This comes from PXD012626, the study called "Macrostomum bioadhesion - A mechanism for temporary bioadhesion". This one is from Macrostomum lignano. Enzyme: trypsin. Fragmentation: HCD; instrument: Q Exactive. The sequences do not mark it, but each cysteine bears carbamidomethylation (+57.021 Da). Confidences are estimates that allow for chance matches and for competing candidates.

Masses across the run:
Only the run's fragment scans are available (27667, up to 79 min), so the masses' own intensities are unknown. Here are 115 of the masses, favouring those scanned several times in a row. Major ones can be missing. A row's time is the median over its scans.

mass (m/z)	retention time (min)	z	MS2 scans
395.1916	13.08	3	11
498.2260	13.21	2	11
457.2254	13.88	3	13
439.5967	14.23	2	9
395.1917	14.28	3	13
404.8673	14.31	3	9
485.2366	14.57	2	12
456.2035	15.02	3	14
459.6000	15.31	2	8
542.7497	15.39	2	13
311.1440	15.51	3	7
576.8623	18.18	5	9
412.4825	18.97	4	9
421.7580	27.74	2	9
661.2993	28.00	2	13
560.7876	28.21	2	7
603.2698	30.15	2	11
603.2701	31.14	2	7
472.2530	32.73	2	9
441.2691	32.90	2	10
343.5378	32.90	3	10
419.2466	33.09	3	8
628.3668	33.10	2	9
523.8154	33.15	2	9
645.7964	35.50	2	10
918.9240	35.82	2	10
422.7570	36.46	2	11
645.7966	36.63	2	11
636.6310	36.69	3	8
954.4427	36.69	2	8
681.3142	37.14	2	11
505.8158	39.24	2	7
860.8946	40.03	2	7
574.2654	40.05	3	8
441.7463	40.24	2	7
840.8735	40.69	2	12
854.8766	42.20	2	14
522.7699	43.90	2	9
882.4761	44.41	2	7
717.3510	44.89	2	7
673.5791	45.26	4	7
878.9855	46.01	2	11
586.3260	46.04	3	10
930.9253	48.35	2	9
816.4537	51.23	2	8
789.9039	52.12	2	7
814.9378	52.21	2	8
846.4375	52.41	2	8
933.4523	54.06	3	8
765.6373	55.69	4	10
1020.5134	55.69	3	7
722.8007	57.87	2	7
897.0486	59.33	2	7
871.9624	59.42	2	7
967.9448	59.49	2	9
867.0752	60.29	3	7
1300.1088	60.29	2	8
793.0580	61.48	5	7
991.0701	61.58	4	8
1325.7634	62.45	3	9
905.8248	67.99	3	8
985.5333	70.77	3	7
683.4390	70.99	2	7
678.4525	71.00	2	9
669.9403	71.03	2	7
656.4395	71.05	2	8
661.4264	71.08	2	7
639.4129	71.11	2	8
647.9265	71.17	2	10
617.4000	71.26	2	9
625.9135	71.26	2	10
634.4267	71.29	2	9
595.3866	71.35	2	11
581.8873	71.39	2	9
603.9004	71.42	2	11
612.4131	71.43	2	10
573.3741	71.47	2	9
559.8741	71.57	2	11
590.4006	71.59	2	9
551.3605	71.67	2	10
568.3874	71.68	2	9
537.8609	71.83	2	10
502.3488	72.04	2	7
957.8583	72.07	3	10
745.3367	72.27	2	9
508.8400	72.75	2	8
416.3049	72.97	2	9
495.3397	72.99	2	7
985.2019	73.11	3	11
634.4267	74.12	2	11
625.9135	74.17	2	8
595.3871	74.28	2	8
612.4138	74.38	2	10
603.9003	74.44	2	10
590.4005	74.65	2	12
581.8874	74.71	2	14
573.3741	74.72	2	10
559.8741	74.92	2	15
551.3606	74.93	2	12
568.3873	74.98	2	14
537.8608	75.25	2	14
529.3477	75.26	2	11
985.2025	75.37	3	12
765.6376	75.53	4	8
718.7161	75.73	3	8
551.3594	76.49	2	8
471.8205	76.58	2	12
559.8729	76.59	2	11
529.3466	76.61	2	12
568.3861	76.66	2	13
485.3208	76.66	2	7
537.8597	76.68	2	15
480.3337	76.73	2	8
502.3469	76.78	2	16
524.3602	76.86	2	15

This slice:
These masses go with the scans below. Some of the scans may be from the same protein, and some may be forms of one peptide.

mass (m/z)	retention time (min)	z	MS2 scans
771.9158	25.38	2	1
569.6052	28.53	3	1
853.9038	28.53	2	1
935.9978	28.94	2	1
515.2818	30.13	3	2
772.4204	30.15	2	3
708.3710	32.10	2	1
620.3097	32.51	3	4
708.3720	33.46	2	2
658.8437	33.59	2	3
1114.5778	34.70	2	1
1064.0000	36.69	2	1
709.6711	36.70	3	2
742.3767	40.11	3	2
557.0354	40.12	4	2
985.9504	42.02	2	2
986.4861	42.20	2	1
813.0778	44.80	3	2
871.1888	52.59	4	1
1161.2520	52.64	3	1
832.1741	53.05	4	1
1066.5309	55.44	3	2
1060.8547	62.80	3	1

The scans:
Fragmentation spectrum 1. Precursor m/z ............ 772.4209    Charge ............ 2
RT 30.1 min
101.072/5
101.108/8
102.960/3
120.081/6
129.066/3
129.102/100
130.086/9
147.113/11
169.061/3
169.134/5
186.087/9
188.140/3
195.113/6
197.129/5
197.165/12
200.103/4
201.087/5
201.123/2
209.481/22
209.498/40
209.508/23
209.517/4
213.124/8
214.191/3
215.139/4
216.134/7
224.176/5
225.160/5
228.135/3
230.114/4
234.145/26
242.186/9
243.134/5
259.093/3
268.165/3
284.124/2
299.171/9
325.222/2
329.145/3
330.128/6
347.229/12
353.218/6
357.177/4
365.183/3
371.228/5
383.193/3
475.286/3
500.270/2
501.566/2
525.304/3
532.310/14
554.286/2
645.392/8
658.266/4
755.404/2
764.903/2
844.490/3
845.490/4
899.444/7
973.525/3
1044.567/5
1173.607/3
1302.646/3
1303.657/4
Putative peptide: KLEEAEAQLGQLSK
Reliability: 99%
Source protein: Myosin heavy chain (BOX15_Mlig030327g1, A0A267EE99)
Explained peaks: 147.113: y1; 234.145: y2; 347.229: y3; 475.286: y4; 532.310: y5; 645.392: y6; 844.490: y8; 973.525: y9; 1044.567: y10; 1173.607: y11; 1302.646: y12; 242.186: b2; 371.228: b3; 500.270: b4; 899.444: b8; 129.102: y1-H2O; 130.086: y1-NH3; 216.134: y2-H2O; 224.176: b2-H2O; 225.160: b2-NH3; 353.218: b3-H2O; 554.286: b5-NH3; 101.108: a1; 214.191: a2; 299.171: internal-QLG; 329.145: internal-EAQ; 330.128: internal-EEA; 101.072: immonium Q; 1303.657: y12+i

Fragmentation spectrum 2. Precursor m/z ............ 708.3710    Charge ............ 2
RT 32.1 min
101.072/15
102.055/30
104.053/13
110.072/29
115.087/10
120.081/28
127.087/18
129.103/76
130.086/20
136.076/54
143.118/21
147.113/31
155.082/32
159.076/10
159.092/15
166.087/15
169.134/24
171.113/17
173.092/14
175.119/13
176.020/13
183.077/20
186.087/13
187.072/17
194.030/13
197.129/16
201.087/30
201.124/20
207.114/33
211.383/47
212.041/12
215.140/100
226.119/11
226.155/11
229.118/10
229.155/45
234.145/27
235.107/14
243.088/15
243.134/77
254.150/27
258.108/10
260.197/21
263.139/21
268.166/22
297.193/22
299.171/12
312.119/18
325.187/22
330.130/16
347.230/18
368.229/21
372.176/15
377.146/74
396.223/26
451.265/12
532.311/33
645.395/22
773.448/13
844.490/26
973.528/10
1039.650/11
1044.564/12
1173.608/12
Compared with scan 1, this peptide measures about 128.10 Da lighter. The peaks in common include that scan's y2, y3, y5, y6, y8, y9, y10 and y11. Moved by the same mass: scan 1's b3 to 243.134 (b2 here), b4 to 372.176 (b3 here).
Putative peptide: LEEAEAQLGQLSK
Reliability: 99%
Source protein: Myosin heavy chain (BOX15_Mlig030327g1, A0A267EE99)
Explained peaks: 147.113: y1; 234.145: y2; 347.230: y3; 532.311: y5; 645.395: y6; 773.448: y7; 844.490: y8; 973.528: y9; 1044.564: y10; 1173.608: y11; 243.134: b2; 372.176: b3; 129.103: y1-H2O; 130.086: y1-NH3; 215.140: a2; 299.171: internal-QLG; 312.119: internal-EEA-H2O; 330.130: internal-EEA; 101.072: immonium Q; 102.055: immonium E

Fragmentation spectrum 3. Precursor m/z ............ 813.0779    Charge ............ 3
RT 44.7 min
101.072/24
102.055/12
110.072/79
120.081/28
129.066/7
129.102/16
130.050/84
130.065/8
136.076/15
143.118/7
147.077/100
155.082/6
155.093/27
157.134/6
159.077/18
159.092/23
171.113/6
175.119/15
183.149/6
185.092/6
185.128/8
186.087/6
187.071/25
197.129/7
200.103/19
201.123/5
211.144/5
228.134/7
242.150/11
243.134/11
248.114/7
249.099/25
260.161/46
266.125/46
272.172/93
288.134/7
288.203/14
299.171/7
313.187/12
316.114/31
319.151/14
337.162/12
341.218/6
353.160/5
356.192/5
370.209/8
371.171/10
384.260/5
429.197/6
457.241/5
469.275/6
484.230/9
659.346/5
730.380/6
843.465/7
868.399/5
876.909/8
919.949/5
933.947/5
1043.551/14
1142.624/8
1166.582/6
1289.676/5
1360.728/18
Putative peptide: DAELSSLHNKVEDEQGIIAQLQ
Reliability: 90%
Source protein: Myosin heavy chain (BOX15_Mlig030327g1, A0A267EE99)
Explained peaks: 147.077: y1; 260.161: y2; 187.071: b2; 316.114: b3; 429.197: b4; 484.230: b9^2; 876.909: b16^2; 129.066: y1-H2O; 130.050: y1-NH3; 242.150: y2-H2O; 243.134: y2-NH3; 370.209: y3-H2O; 868.399: b16-NH3^2; 159.077: a2; 299.171: internal-QGI; 313.187: internal-IAQ; 101.072: immonium Q; 102.055: immonium E; 110.072: immonium H

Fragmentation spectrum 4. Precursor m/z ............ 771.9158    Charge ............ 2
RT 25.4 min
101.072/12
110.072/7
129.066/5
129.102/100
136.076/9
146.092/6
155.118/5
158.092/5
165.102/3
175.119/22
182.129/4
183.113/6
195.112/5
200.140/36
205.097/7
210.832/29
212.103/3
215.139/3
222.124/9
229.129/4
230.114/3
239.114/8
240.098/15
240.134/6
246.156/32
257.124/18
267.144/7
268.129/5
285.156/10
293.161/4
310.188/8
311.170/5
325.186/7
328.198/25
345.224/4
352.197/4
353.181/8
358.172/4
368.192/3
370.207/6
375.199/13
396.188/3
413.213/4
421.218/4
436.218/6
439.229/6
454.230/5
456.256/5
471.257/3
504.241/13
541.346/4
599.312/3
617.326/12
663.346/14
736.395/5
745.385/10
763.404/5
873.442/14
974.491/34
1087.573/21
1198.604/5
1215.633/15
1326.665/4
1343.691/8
Putative peptide: AKQQLTQQLEEAR
Reliability: 99%
Source protein: Myosin heavy chain (BOX15_Mlig030327g1, A0A267EE99)
Explained peaks: 175.119: y1; 246.156: y2; 375.199: y3; 504.241: y4; 617.326: y5; 745.385: y6; 873.442: y7; 974.491: y8; 1087.573: y9; 1215.633: y10; 1343.691: y11; 736.395: y12^2; 200.140: b2; 328.198: b3; 456.256: b4; 158.092: y1-NH3; 229.129: y2-NH3; 358.172: y3-NH3; 599.312: y5-H2O; 1198.604: y10-NH3; 1326.665: y11-NH3; 663.346: y11-H2O^2; 182.129: b2-H2O; 183.113: b2-NH3; 310.188: b3-H2O; 311.170: b3-NH3; 439.229: b4-NH3; 763.404: precursor-NH3^2; 212.103: internal-TQ-H2O; 215.139: internal-LT; 230.114: internal-TQ; 257.124: internal-QQ; 370.207: internal-QQL; 471.257: internal-QQLT; 101.072: immonium Q

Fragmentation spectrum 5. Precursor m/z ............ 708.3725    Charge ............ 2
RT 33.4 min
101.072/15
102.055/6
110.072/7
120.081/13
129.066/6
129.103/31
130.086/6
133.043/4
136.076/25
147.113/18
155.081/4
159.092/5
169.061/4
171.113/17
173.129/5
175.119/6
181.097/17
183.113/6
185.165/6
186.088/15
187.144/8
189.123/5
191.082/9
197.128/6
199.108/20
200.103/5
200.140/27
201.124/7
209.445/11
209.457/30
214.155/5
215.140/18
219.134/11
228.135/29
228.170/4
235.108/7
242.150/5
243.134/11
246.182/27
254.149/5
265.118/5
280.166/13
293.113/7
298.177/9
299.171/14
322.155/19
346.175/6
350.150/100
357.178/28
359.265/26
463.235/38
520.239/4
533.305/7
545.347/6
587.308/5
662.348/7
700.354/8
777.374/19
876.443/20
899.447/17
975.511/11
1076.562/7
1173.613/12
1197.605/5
Putative peptide: KLEEAEAQLGQLS
Reliability: 65%
Source protein: Myosin heavy chain (BOX15_Mlig030327g1, A0A267EE99), if the peptide is right
Explained peaks: 219.134: y2; 700.354: b6; 899.447: b8; 1197.605: b11; 201.124: y2-H2O; 101.072: immonium Q; 102.055: immonium E

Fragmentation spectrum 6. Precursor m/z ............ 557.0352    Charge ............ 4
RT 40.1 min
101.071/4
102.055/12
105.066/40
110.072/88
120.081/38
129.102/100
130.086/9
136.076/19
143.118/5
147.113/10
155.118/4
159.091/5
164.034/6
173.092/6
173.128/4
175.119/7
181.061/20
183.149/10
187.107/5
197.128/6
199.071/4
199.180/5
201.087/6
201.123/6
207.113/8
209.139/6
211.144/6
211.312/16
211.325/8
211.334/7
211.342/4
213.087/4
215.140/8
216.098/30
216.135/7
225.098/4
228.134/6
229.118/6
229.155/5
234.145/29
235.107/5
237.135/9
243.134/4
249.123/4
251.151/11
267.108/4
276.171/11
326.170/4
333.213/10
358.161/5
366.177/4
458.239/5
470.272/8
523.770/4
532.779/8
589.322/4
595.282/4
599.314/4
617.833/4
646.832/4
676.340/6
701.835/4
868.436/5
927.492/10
Putative peptide: SQFKAELEDLHSQLEHVSK
Reliability: 99%
Source protein: Myosin heavy chain (BOX15_Mlig030327g1, A0A267EE99)
Explained peaks: 147.113: y1; 234.145: y2; 333.213: y3; 470.272: y4; 599.314: y5; 927.492: y8; 532.779: y9^2; 589.322: y10^2; 646.832: y11^2; 216.098: b2; 129.102: y1-H2O; 130.086: y1-NH3; 216.135: y2-H2O; 523.770: y9-H2O^2; 199.071: b2-NH3; 358.161: internal-LED; 366.177: internal-DLH; 101.071: immonium Q; 102.055: immonium E; 110.072: immonium H; 120.081: immonium F

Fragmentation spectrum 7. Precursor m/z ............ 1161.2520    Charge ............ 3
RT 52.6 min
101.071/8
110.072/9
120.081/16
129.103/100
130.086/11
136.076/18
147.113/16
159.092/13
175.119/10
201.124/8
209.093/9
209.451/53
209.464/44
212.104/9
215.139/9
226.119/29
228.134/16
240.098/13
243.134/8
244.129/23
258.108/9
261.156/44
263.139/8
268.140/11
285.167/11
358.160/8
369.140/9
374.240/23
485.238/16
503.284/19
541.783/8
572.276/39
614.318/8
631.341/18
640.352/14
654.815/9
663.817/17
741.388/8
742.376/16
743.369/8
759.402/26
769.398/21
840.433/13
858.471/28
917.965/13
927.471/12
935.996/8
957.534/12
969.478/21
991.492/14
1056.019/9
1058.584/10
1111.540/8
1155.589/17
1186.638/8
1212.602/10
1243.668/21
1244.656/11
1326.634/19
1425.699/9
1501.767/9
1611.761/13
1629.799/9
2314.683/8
Putative peptide: QRQQVEAELEDVADKLEEQGGATVVQQELNK
Reliability: 99%
Source protein: Myosin heavy chain (BOX15_Mlig030327g1, A0A267EE99)
Explained peaks: 147.113: y1; 261.156: y2; 374.240: y3; 503.284: y4; 631.341: y5; 759.402: y6; 858.471: y7; 957.534: y8; 1058.584: y9; 1186.638: y11; 1243.668: y12; 1629.799: y15; 935.996: y17^2; 285.167: b2; 640.352: b5; 769.398: b6; 840.433: b7; 969.478: b8; 485.238: b8^2; 541.783: b9^2; 1326.634: b11; 663.817: b11^2; 1425.699: b12; 1611.761: b14; 991.492: b17^2; 1056.019: b18^2; 1212.602: b22^2; 129.103: y1-H2O; 130.086: y1-NH3; 244.129: y2-NH3; 614.318: y5-NH3; 741.388: y6-H2O; 742.376: y6-NH3; 927.471: y17-NH3^2; 268.140: b2-NH3; 654.815: b11-H2O^2; 917.965: b16-H2O^2; 1111.540: b19-NH3^2; 101.071: a1; 1155.589: precursor-NH3^3; 201.124: internal-TV; 215.139: internal-EL-CO; 228.134: internal-QV; 240.098: internal-EQ-H2O; 243.134: internal-EL; 258.108: internal-EQ; 358.160: internal-LED

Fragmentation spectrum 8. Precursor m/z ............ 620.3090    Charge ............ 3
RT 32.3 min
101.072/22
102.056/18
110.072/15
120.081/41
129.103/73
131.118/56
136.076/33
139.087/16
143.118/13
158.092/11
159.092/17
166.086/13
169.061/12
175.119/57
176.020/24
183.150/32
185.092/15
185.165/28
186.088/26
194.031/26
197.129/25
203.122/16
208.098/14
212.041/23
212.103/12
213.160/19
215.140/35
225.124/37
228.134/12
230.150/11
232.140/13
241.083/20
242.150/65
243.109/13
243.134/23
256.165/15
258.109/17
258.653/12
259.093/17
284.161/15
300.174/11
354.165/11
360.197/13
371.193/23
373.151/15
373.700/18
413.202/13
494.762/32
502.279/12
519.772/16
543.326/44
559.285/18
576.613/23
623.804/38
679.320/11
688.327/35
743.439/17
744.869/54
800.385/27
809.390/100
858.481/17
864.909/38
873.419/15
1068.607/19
Putative peptide: IQELEEELETERQGR
Reliability: 95%
Source protein: Myosin heavy chain (BOX15_Mlig030327g1, A0A267EE99)
Explained peaks: 175.119: y1; 232.140: y2; 360.197: y3; 258.653: y4^2; 373.700: y6^2; 494.762: y8^2; 559.285: y9^2; 623.804: y10^2; 688.327: y11^2; 744.869: y12^2; 809.390: y13^2; 873.419: y14^2; 242.150: b2; 371.193: b3; 158.092: y1-NH3; 679.320: y11-H2O^2; 800.385: y13-H2O^2; 864.909: y14-NH3^2; 225.124: b2-NH3; 354.165: b3-NH3; 101.072: immonium Q; 102.056: immonium E

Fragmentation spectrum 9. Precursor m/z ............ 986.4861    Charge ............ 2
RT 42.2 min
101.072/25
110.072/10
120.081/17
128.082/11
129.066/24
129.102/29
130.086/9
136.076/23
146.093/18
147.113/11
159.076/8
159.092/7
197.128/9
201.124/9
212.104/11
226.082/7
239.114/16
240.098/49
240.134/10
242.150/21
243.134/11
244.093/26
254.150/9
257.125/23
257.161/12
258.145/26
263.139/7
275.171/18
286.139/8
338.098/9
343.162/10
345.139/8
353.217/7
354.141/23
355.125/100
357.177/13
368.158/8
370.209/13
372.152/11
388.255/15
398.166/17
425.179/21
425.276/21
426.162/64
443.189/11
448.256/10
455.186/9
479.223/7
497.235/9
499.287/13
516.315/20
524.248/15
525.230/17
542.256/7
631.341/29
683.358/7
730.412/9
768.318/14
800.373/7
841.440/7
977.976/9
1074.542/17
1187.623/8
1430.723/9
Putative peptide: QQDAVNELSEQVDQLQK
Reliability: 99%
Source protein: Myosin heavy chain (BOX15_Mlig030327g1, A0A267EE99)
Explained peaks: 147.113: y1; 275.171: y2; 388.255: y3; 516.315: y4; 631.341: y5; 730.412: y6; 1074.542: y9; 1187.623: y10; 1430.723: y12; 257.125: b2; 372.152: b3; 443.189: b4; 542.256: b5; 129.102: y1-H2O; 130.086: y1-NH3; 257.161: y2-H2O; 258.145: y2-NH3; 499.287: y4-NH3; 841.440: y7-NH3; 239.114: b2-H2O; 240.098: b2-NH3; 354.141: b3-H2O; 355.125: b3-NH3; 425.179: b4-H2O; 426.162: b4-NH3; 524.248: b5-H2O; 525.230: b5-NH3; 768.318: b7-NH3; 101.072: a1; 977.976: precursor-NH3^2; 201.124: internal-LS; 242.150: internal-QL; 243.134: internal-EL; 244.093: internal-QD; 286.139: internal-DAV; 343.162: internal-VNE; 345.139: internal-SEQ; 357.177: internal-NEL; 370.209: internal-QLQ

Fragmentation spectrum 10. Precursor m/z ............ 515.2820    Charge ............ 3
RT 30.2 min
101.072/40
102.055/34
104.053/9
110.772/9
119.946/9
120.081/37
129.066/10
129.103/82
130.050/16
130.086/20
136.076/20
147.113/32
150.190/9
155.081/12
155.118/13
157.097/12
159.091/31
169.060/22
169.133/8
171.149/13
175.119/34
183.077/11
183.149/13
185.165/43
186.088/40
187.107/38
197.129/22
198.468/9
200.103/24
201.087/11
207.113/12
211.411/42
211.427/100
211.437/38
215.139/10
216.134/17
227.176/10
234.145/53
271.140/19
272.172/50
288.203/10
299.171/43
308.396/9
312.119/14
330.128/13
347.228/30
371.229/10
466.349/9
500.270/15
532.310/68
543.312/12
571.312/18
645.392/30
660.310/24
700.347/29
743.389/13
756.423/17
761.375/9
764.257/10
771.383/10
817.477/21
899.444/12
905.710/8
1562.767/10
Same neutral mass as scan 1, at another charge and at about the same time. The peaks in common include that scan's b3, b4, b8, y1, y2, y3, y5 and y6.
Putative peptide: KLEEAEAQLGQLSK
Reliability: 99%
Source protein: Myosin heavy chain (BOX15_Mlig030327g1, A0A267EE99)
Explained peaks: 147.113: y1; 234.145: y2; 347.228: y3; 532.310: y5; 645.392: y6; 371.229: b3; 500.270: b4; 571.312: b5; 700.347: b6; 771.383: b7; 899.444: b8; 129.103: y1-H2O; 130.086: y1-NH3; 216.134: y2-H2O; 756.423: y7-NH3; 543.312: a5; 743.389: a7; 299.171: internal-QLG; 312.119: internal-EEA-H2O; 330.128: internal-EEA; 101.072: immonium Q; 102.055: immonium E

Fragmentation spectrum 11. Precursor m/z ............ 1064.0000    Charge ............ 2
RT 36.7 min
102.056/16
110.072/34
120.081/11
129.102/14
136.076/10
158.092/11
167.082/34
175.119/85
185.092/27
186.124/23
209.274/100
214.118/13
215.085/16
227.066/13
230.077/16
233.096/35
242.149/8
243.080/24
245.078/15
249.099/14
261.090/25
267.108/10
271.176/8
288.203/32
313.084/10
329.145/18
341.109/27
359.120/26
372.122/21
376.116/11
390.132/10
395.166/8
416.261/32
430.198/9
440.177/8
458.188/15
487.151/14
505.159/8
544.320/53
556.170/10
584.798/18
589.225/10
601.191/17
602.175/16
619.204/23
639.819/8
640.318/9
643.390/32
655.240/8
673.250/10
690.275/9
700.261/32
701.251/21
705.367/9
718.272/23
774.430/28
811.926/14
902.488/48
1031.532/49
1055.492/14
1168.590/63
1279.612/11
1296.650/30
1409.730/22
Putative peptide: EMEDNVLQHEQMVQQLR
Reliability: 99%
Source protein: Myosin heavy chain (BOX15_Mlig030327g1, A0A267EE99)
Explained peaks: 175.119: y1; 288.203: y2; 416.261: y3; 544.320: y4; 643.390: y5; 774.430: y6; 902.488: y7; 1031.532: y8; 1168.590: y9; 584.798: y9^2; 1296.650: y10; 1409.730: y11; 705.367: y11^2; 811.926: y13^2; 261.090: b2; 390.132: b3; 505.159: b4; 619.204: b5; 718.272: b6; 158.092: y1-NH3; 271.176: y2-NH3; 1279.612: y10-NH3; 639.819: y10-H2O^2; 640.318: y10-NH3^2; 243.080: b2-H2O; 372.122: b3-H2O; 487.151: b4-H2O; 601.191: b5-H2O; 602.175: b5-NH3; 700.261: b6-H2O; 701.251: b6-NH3; 102.056: a1; 233.096: a2; 690.275: a6; 1055.492: precursor-NH3^2; 186.124: internal-NV-CO; 214.118: internal-NV; 227.066: internal-ED-H2O; 230.077: internal-DN; 242.149: internal-LQ; 245.078: internal-ED; 249.099: internal-HE-H2O; 267.108: internal-HE; 329.145: internal-DNV; 341.109: internal-EDN-H2O; 359.120: internal-EDN; 376.116: internal-MED; 395.166: internal-QHE; 458.188: internal-EDNV; 110.072: immonium H

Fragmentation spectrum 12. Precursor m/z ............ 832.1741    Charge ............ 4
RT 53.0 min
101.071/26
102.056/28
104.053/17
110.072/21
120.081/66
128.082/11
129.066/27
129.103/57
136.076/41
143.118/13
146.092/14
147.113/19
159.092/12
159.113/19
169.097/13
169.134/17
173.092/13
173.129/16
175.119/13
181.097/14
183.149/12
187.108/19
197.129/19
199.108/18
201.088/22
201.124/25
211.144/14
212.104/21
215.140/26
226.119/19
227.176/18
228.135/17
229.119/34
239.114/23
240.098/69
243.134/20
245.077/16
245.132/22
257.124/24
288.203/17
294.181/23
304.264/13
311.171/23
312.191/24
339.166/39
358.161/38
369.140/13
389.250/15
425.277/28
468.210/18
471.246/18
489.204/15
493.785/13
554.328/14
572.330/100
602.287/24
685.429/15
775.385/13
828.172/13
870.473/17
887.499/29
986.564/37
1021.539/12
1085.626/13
Putative peptide: QQVEAELEDVADKLEEQGGATVVQQELNKK
Reliability: 60%
Source protein: Myosin heavy chain (BOX15_Mlig030327g1, A0A267EE99), if the peptide is right
Explained peaks: 147.113: y1; 389.250: y3; 887.499: y7; 986.564: y8; 493.785: y8^2; 1085.626: y9; 257.124: b2; 129.103: y1-H2O; 870.473: y7-NH3; 239.114: b2-H2O; 240.098: b2-NH3; 339.166: b3-NH3; 468.210: b4-NH3; 101.071: a1; 358.161: internal-LED; 102.056: immonium E

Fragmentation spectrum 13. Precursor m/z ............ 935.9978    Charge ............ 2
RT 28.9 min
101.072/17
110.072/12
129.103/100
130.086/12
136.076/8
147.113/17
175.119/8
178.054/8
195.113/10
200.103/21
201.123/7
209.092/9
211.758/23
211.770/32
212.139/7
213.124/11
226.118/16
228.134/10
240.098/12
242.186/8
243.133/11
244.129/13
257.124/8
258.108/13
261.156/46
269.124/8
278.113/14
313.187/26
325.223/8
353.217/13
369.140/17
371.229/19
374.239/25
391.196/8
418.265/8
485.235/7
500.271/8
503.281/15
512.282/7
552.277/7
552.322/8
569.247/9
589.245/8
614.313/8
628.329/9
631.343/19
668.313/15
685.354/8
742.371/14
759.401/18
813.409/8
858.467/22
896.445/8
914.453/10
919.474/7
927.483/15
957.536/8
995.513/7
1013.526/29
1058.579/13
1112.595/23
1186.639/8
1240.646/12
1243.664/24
Compared with scan 7, this peptide measures about 1610.75 Da lighter. The peaks in common include scan 7's y4, y5, y6, y7, y8, y9, y11 and y12.
Putative peptide: KLEEQGGATVVQQELNK
Reliability: 99%
Source protein: Myosin heavy chain (BOX15_Mlig030327g1, A0A267EE99)
Explained peaks: 147.113: y1; 261.156: y2; 374.239: y3; 503.281: y4; 631.343: y5; 759.401: y6; 858.467: y7; 957.536: y8; 1058.579: y9; 1186.639: y11; 1243.664: y12; 242.186: b2; 371.229: b3; 500.271: b4; 628.329: b5; 685.354: b6; 742.371: b7; 813.409: b8; 914.453: b9; 1013.526: b10; 1112.595: b11; 1240.646: b12; 129.103: y1-H2O; 130.086: y1-NH3; 244.129: y2-NH3; 614.313: y5-NH3; 353.217: b3-H2O; 896.445: b9-H2O; 995.513: b10-H2O; 927.483: precursor-NH3^2; 201.123: internal-TV; 228.134: internal-VQ; 240.098: internal-EQ-H2O; 243.133: internal-LE; 257.124: internal-QQ; 258.108: internal-EQ; 485.235: internal-VQQE; 101.072: immonium Q

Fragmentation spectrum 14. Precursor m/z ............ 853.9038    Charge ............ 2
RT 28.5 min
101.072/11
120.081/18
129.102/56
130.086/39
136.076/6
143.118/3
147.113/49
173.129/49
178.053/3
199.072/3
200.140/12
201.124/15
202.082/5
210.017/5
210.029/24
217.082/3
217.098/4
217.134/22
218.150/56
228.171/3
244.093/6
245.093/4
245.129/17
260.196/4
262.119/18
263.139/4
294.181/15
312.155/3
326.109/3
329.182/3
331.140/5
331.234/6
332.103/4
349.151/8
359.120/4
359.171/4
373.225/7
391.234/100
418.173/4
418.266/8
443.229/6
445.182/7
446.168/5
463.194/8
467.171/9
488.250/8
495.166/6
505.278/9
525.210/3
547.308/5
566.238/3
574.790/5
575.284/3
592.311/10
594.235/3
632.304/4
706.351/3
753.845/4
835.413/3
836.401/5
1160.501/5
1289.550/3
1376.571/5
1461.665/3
Putative peptide: SLQDDMARQDESIAK
Reliability: 99%
Source protein: Myosin heavy chain (BOX15_Mlig030327g1, A0A267EE99)
Explained peaks: 147.113: y1; 218.150: y2; 331.234: y3; 418.266: y4; 547.308: y5; 574.790: y10^2; 632.304: y11^2; 753.845: y13^2; 201.124: b2; 329.182: b3; 1160.501: b10; 1289.550: b11; 1376.571: b12; 129.102: y1-H2O; 130.086: y1-NH3; 200.140: y2-H2O; 312.155: b3-NH3; 173.129: a2; 359.120: internal-QDD; 101.072: immonium Q

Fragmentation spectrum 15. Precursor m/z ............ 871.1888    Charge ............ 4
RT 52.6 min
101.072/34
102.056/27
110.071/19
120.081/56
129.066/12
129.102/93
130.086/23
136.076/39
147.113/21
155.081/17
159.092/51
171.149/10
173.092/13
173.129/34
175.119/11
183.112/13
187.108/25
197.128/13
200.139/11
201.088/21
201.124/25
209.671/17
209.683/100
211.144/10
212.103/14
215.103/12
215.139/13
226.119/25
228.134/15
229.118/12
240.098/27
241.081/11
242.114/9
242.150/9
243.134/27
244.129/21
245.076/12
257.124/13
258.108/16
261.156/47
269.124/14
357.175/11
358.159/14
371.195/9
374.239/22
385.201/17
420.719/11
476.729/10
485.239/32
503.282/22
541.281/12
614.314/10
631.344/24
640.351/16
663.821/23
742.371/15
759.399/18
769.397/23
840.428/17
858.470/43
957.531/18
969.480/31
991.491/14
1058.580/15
The same neutral mass as scan 7, at another charge and at about the same time. The peaks in common include that scan's y2, y3, y4, y5, y6, y7, y8 and y9.
Putative peptide: QRQQVEAELEDVADKLEEQGGATVVQQELNK
Reliability: 98%
Source protein: Myosin heavy chain (BOX15_Mlig030327g1, A0A267EE99)
Explained peaks: 147.113: y1; 261.156: y2; 374.239: y3; 503.282: y4; 631.344: y5; 759.399: y6; 858.470: y7; 957.531: y8; 1058.580: y9; 541.281: b4; 640.351: b5; 769.397: b6; 385.201: b6^2; 840.428: b7; 420.719: b7^2; 969.480: b8; 485.239: b8^2; 663.821: b11^2; 991.491: b17^2; 129.102: y1-H2O; 130.086: y1-NH3; 244.129: y2-NH3; 614.314: y5-NH3; 742.371: y6-NH3; 371.195: y6-H2O^2; 476.729: b8-NH3^2; 101.072: a1; 357.175: internal-QVE; 358.159: internal-LED; 102.056: immonium E

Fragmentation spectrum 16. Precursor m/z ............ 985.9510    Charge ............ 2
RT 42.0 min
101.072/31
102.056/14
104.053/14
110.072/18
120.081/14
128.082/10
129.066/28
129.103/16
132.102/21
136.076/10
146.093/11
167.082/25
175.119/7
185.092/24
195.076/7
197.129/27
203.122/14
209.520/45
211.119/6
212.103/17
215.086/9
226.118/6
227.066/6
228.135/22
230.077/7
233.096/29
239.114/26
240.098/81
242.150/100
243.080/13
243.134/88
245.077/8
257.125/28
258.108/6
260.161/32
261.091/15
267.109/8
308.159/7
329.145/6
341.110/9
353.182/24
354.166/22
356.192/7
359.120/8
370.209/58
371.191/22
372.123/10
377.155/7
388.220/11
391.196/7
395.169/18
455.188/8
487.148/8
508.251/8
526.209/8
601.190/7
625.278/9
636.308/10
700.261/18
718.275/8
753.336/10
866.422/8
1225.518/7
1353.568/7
Against scan 11, the neutral mass is about 156.10 Da lighter. The peaks in common include scan 11's b2 and b6. Shifted by that mass: that scan's y2 to 132.102 (y1 here), y3 to 260.161 (y2 here), y4 to 388.220 (y3 here).
Putative peptide: EMEDNVLQHEQMVQQL
Reliability: 90%
Source protein: Myosin heavy chain (BOX15_Mlig030327g1, A0A267EE99)
Explained peaks: 132.102: y1; 260.161: y2; 388.220: y3; 261.091: b2; 718.275: b6; 1225.518: b10; 1353.568: b11; 242.150: y2-H2O; 243.134: y2-NH3; 370.209: y3-H2O; 371.191: y3-NH3; 243.080: b2-H2O; 372.123: b3-H2O; 487.148: b4-H2O; 601.190: b5-H2O; 700.261: b6-H2O; 102.056: a1; 233.096: a2; 329.145: internal-DNV; 341.110: internal-EDN-H2O; 356.192: internal-VQQ; 359.120: internal-EDN; 377.155: internal-QHE-H2O; 395.169: internal-QHE; 508.251: internal-LQHE; 526.209: internal-HEQM; 101.072: immonium Q; 104.053: immonium M; 110.072: immonium H

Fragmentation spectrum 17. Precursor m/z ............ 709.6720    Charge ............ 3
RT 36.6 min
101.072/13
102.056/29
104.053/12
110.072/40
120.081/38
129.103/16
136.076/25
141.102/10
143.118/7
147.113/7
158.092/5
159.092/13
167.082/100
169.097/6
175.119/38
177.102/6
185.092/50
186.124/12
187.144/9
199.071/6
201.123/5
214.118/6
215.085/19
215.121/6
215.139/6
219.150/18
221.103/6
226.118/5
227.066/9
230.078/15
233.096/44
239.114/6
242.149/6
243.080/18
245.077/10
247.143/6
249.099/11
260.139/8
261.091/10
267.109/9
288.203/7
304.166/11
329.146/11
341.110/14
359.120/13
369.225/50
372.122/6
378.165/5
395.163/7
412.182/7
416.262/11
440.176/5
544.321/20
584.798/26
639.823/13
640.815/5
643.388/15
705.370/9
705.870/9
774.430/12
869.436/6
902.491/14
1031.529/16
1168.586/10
Same neutral mass as scan 11, in a different charge state and at about the same time. Recurring here: that scan's y4, y5, y6, y7, y8, y9, y9^2 and y11^2.
Putative peptide: EMEDNVLQHEQMVQQLR
Reliability: 99%
Source protein: Myosin heavy chain (BOX15_Mlig030327g1, A0A267EE99)
Explained peaks: 175.119: y1; 288.203: y2; 416.262: y3; 544.321: y4; 643.388: y5; 774.430: y6; 902.491: y7; 1031.529: y8; 1168.586: y9; 584.798: y9^2; 705.370: y11^2; 869.436: y14^2; 261.091: b2; 158.092: y1-NH3; 639.823: y10-H2O^2; 243.080: b2-H2O; 372.122: b3-H2O; 102.056: a1; 233.096: a2; 329.146: internal-DNV; 341.110: internal-EDN-H2O; 359.120: internal-EDN; 101.072: immonium Q; 104.053: immonium M; 110.072: immonium H; 705.870: y11^2+i

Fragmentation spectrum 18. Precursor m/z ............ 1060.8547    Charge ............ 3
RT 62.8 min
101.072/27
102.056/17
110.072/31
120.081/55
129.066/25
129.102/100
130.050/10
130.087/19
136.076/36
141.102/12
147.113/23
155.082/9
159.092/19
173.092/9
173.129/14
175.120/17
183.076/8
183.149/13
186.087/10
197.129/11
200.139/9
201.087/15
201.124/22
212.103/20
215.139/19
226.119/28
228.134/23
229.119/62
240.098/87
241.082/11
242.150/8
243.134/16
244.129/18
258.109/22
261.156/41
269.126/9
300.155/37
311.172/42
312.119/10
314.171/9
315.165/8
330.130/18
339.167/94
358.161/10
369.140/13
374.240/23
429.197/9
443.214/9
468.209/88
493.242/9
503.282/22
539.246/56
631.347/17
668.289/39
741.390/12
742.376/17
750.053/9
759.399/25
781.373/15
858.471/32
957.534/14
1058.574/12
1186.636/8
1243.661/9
Against scan 15, the neutral mass is about 301.18 Da lighter. The peaks in common include scan 15's y1, y2, y3, y4, y5, y6, y7 and y8. Shifted by that mass: that scan's b4 to 240.098 (b2 here), b5 to 339.167 (b3 here), b6 to 468.209 (b4 here), b7 to 539.246 (b5 here), b8 to 668.289 (b6 here).
Putative peptide: (pyro)-QQVEAELEDVADKLEEQGGATVVQQELNK
Reliability: 99%
Source protein: Myosin heavy chain (BOX15_Mlig030327g1, A0A267EE99)
Explained peaks: 147.113: y1; 261.156: y2; 374.240: y3; 503.282: y4; 631.347: y5; 759.399: y6; 858.471: y7; 957.534: y8; 1186.636: y11; 1243.661: y12; 240.098: b2; 339.167: b3; 468.209: b4; 539.246: b5; 668.289: b6; 781.373: b7; 129.102: y1-H2O; 130.087: y1-NH3; 244.129: y2-NH3; 741.390: y6-H2O; 742.376: y6-NH3; 212.103: a2; 311.172: a3; 129.066: internal-GA; 155.082: internal-AT-H2O; 173.092: internal-AT; 173.129: internal-TV-CO; 183.076: internal-EA-H2O; 186.087: internal-QG; 200.139: internal-QV-CO; 201.087: internal-EA; 201.124: internal-TV; 215.139: internal-EL-CO; 228.134: internal-QV; 229.119: internal-VE; 243.134: internal-EL; 258.109: internal-EQ; 300.155: internal-VEA; 312.119: internal-EAE-H2O; 314.171: internal-AEL; 315.165: internal-ADK; 330.130: internal-EAE; 358.161: internal-LED; 429.197: internal-VEAE; 443.214: internal-EAEL; 101.072: immonium Q; 102.056: immonium E

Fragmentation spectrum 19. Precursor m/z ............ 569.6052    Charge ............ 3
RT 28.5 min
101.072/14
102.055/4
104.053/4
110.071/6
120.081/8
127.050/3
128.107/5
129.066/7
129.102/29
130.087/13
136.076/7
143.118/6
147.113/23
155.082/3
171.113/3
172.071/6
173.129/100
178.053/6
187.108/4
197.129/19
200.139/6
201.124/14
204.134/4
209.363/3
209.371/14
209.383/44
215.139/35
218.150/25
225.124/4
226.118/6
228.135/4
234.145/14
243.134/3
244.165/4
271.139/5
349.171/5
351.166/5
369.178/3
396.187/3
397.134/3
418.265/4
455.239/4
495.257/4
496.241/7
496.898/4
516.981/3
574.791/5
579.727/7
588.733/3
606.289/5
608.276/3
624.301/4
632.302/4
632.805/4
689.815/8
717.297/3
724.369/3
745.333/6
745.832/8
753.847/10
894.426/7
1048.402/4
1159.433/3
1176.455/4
The same neutral mass as scan 14, at another charge and at about the same time. Shared peaks include scan 14's b2, y1, y2, y4, y10^2, y11^2 and y13^2.
Putative peptide: SLQDDMARQDESIAK
Reliability: 99%
Source protein: Myosin heavy chain (BOX15_Mlig030327g1, A0A267EE99)
Explained peaks: 147.113: y1; 218.150: y2; 418.265: y4; 574.791: y10^2; 632.302: y11^2; 689.815: y12^2; 753.847: y13^2; 201.124: b2; 745.333: b13^2; 129.102: y1-H2O; 130.087: y1-NH3; 200.139: y2-H2O; 173.129: a2; 101.072: immonium Q; 102.055: immonium E; 104.053: immonium M; 632.805: y11^2+i; 745.832: b13^2+i

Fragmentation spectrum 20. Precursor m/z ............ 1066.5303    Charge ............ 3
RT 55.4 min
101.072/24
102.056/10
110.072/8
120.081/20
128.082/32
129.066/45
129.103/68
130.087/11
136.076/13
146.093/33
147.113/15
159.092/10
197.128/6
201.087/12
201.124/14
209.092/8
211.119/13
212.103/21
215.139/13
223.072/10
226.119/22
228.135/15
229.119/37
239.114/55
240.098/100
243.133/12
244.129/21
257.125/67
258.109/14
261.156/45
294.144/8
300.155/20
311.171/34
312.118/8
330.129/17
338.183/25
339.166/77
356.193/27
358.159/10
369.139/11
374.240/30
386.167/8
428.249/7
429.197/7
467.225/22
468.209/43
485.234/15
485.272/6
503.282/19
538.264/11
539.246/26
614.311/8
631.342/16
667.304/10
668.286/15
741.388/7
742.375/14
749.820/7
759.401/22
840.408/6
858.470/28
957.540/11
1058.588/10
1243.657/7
Relative to scan 18, the neutral mass is about 17.03 Da heavier. The peaks in common include scan 18's y2, y3, y4, y5, y6, y7, y8 and y12. Moved by the same mass: scan 18's b2 to 257.125, b3 to 356.193, b4 to 485.234.
Putative peptide: QQVEAELEDVADKLEEQGGATVVQQELNK
Reliability: 90%
Source protein: Myosin heavy chain (BOX15_Mlig030327g1, A0A267EE99)
Explained peaks: 147.113: y1; 261.156: y2; 374.240: y3; 503.282: y4; 631.342: y5; 759.401: y6; 858.470: y7; 957.540: y8; 1058.588: y9; 1243.657: y12; 257.125: b2; 356.193: b3; 485.234: b4; 129.103: y1-H2O; 130.087: y1-NH3; 244.129: y2-NH3; 485.272: y4-H2O; 614.311: y5-NH3; 741.388: y6-H2O; 742.375: y6-NH3; 239.114: b2-H2O; 240.098: b2-NH3; 338.183: b3-H2O; 339.166: b3-NH3; 467.225: b4-H2O; 468.209: b4-NH3; 538.264: b5-H2O; 539.246: b5-NH3; 667.304: b6-H2O; 668.286: b6-NH3; 840.408: b15-H2O^2; 101.072: a1; 129.066: internal-GA; 201.087: internal-EA; 201.124: internal-TV; 215.139: internal-EL-CO; 228.135: internal-QV; 229.119: internal-VE; 243.133: internal-EL; 258.109: internal-EQ; 300.155: internal-VEA; 312.118: internal-EAE-H2O; 330.129: internal-EAE; 358.159: internal-LED; 386.167: internal-QQE; 428.249: internal-ADKL; 429.197: internal-VEAE; 102.056: immonium E

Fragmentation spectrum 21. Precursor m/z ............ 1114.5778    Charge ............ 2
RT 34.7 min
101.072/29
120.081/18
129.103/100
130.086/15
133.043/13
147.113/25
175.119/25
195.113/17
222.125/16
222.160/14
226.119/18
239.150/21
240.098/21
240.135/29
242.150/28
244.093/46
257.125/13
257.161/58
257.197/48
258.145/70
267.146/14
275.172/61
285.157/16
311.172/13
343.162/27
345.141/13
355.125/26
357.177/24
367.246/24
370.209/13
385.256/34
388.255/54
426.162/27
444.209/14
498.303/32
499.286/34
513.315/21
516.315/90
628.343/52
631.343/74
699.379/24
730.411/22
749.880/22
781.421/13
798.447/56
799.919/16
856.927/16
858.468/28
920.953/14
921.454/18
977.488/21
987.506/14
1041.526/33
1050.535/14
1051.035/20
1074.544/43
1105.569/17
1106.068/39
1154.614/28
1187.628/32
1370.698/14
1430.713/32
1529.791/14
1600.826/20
Relative to scan 9, the neutral mass is about 256.18 Da heavier. Shared peaks include scan 9's y2, y3, y4, y5, y6, y9, y10 and y12. Shifted by that mass: scan 9's b2 to 513.315 (b4 here), b3 to 628.343 (b5 here), b4 to 699.379 (b6 here), b5 to 798.447 (b7 here).
Putative peptide: KKQQDAVNELSEQVDQLQK
Reliability: 99%
Source protein: Myosin heavy chain (BOX15_Mlig030327g1, A0A267EE99)
Explained peaks: 147.113: y1; 275.172: y2; 388.255: y3; 516.315: y4; 631.343: y5; 730.411: y6; 858.468: y7; 987.506: y8; 1074.544: y9; 1187.628: y10; 1430.713: y12; 1529.791: y13; 1600.826: y14; 1050.535: y18^2; 257.197: b2; 385.256: b3; 513.315: b4; 628.343: b5; 699.379: b6; 798.447: b7; 1041.526: b9; 1154.614: b10; 1370.698: b12; 749.880: b13^2; 856.927: b15^2; 920.953: b16^2; 129.103: y1-H2O; 130.086: y1-NH3; 257.161: y2-H2O; 258.145: y2-NH3; 498.303: y4-H2O; 499.286: y4-NH3; 367.246: b3-H2O; 781.421: b7-NH3; 1105.569: precursor-H2O^2; 1106.068: precursor-NH3^2; 242.150: internal-QL; 244.093: internal-QD; 257.125: internal-QQ; 285.157: internal-AVN; 343.162: internal-VNE; 345.141: internal-SEQ; 357.177: internal-NEL; 370.209: internal-QLQ; 444.209: internal-NELS; 101.072: immonium Q; 921.454: b16^2+i; 1051.035: y18^2+i

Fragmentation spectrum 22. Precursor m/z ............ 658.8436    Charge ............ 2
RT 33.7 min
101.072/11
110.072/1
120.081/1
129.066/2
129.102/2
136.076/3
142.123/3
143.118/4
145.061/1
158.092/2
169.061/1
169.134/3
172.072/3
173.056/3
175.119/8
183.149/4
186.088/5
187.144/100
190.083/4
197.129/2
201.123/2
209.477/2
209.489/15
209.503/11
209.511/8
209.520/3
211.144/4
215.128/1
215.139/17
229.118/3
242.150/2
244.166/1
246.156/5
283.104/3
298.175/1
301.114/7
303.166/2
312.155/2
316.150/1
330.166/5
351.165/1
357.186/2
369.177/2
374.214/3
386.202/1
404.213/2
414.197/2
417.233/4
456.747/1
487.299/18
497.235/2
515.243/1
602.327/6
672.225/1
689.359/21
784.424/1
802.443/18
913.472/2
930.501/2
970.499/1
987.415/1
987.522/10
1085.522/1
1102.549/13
Putative peptide: TLDGQLSDLQAR
Reliability: 99%
Source protein: Myosin heavy chain (BOX15_Mlig030327g1, A0A267EE99)
Explained peaks: 175.119: y1; 246.156: y2; 374.214: y3; 487.299: y4; 602.327: y5; 689.359: y6; 802.443: y7; 930.501: y8; 987.522: y9; 1102.549: y10; 215.139: b2; 330.166: b3; 515.243: b5; 158.092: y1-NH3; 357.186: y3-NH3; 784.424: y7-H2O; 913.472: y8-NH3; 456.747: y8-H2O^2; 970.499: y9-NH3; 1085.522: y10-NH3; 197.129: b2-H2O; 312.155: b3-H2O; 369.177: b4-H2O; 497.235: b5-H2O; 187.144: a2; 145.061: internal-DG-CO; 173.056: internal-DG; 186.088: internal-GQ; 201.123: internal-LS; 229.118: internal-LD; 242.150: internal-QL; 301.114: internal-DGQ; 316.150: internal-LSD; 386.202: internal-GQLS; 414.197: internal-LDGQ; 101.072: immonium Q

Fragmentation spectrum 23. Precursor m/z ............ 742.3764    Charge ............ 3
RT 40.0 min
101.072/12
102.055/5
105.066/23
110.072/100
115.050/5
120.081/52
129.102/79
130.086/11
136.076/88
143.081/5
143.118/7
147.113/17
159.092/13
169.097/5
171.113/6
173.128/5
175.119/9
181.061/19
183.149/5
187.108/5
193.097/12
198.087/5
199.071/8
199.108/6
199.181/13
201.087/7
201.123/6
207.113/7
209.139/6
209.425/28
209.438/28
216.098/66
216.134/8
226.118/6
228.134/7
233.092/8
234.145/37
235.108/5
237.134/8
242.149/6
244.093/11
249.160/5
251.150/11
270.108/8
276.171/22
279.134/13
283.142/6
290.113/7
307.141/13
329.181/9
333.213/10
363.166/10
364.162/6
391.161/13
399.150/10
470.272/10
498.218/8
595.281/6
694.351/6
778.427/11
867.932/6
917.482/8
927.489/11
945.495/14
Same neutral mass as scan 6, at another charge and at about the same time. Recurring here: scan 6's b2, y1, y2, y3, y4 and y8.
Putative peptide: SQFKAELEDLHSQLEHVSK
Reliability: 90%
Source protein: Myosin heavy chain (BOX15_Mlig030327g1, A0A267EE99)
Explained peaks: 147.113: y1; 234.145: y2; 333.213: y3; 470.272: y4; 927.489: y8; 867.932: y15^2; 216.098: b2; 363.166: b3; 129.102: y1-H2O; 130.086: y1-NH3; 216.134: y2-H2O; 198.087: b2-H2O; 199.071: b2-NH3; 329.181: internal-KAE; 101.072: immonium Q; 102.055: immonium E; 110.072: immonium H; 120.081: immonium F

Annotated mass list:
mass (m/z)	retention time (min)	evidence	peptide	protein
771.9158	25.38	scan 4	AKQQLTQQLEEAR	Myosin heavy chain (A0A267EE99)
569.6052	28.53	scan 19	SLQDDMARQDESIAK	Myosin heavy chain (A0A267EE99)
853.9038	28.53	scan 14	SLQDDMARQDESIAK	Myosin heavy chain (A0A267EE99)
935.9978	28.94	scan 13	KLEEQGGATVVQQELNK	Myosin heavy chain (A0A267EE99)
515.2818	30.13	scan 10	KLEEAEAQLGQLSK	Myosin heavy chain (A0A267EE99)
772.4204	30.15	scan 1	KLEEAEAQLGQLSK	Myosin heavy chain (A0A267EE99)
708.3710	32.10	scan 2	LEEAEAQLGQLSK	Myosin heavy chain (A0A267EE99)
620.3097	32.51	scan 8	IQELEEELETERQGR	Myosin heavy chain (A0A267EE99)
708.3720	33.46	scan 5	KLEEAEAQLGQLS (uncertain)	Myosin heavy chain (A0A267EE99), if the peptide is right
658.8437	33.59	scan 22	TLDGQLSDLQAR	Myosin heavy chain (A0A267EE99)
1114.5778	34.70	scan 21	KKQQDAVNELSEQVDQLQK	Myosin heavy chain (A0A267EE99)
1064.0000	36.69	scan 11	EMEDNVLQHEQMVQQLR	Myosin heavy chain (A0A267EE99)
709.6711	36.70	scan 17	EMEDNVLQHEQMVQQLR	Myosin heavy chain (A0A267EE99)
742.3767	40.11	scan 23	SQFKAELEDLHSQLEHVSK	Myosin heavy chain (A0A267EE99)
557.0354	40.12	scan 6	SQFKAELEDLHSQLEHVSK	Myosin heavy chain (A0A267EE99)
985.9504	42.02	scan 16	EMEDNVLQHEQMVQQL	Myosin heavy chain (A0A267EE99)
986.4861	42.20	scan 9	QQDAVNELSEQVDQLQK	Myosin heavy chain (A0A267EE99)
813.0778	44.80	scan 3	DAELSSLHNKVEDEQGIIAQLQ	Myosin heavy chain (A0A267EE99)
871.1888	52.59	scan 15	QRQQVEAELEDVADKLEEQGGATVVQQELNK	Myosin heavy chain (A0A267EE99)
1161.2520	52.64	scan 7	QRQQVEAELEDVADKLEEQGGATVVQQELNK	Myosin heavy chain (A0A267EE99)
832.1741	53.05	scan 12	QQVEAELEDVADKLEEQGGATVVQQELNKK (uncertain)	Myosin heavy chain (A0A267EE99), if the peptide is right
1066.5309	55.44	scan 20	QQVEAELEDVADKLEEQGGATVVQQELNK	Myosin heavy chain (A0A267EE99)
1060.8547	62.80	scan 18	(pyro)-QQVEAELEDVADKLEEQGGATVVQQELNK	Myosin heavy chain (A0A267EE99)

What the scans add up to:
- Scans 1, 2, 3, 4, 6, 7, 8, 9, 10, 11, 13, 14, 15, 16, 17, 18, 19, 20, 21, 22 and 23: 15 peptides of Myosin heavy chain (BOX15_Mlig030327g1, A0A267EE99). These scans cover residues 974-988, 1081-1102, 1112-1126, 1132-1162, 1174-1209, 1219-1237, 1248-1259 and 1287-1313 of its 1943 residues. Scans 5 and 12 may belong here too.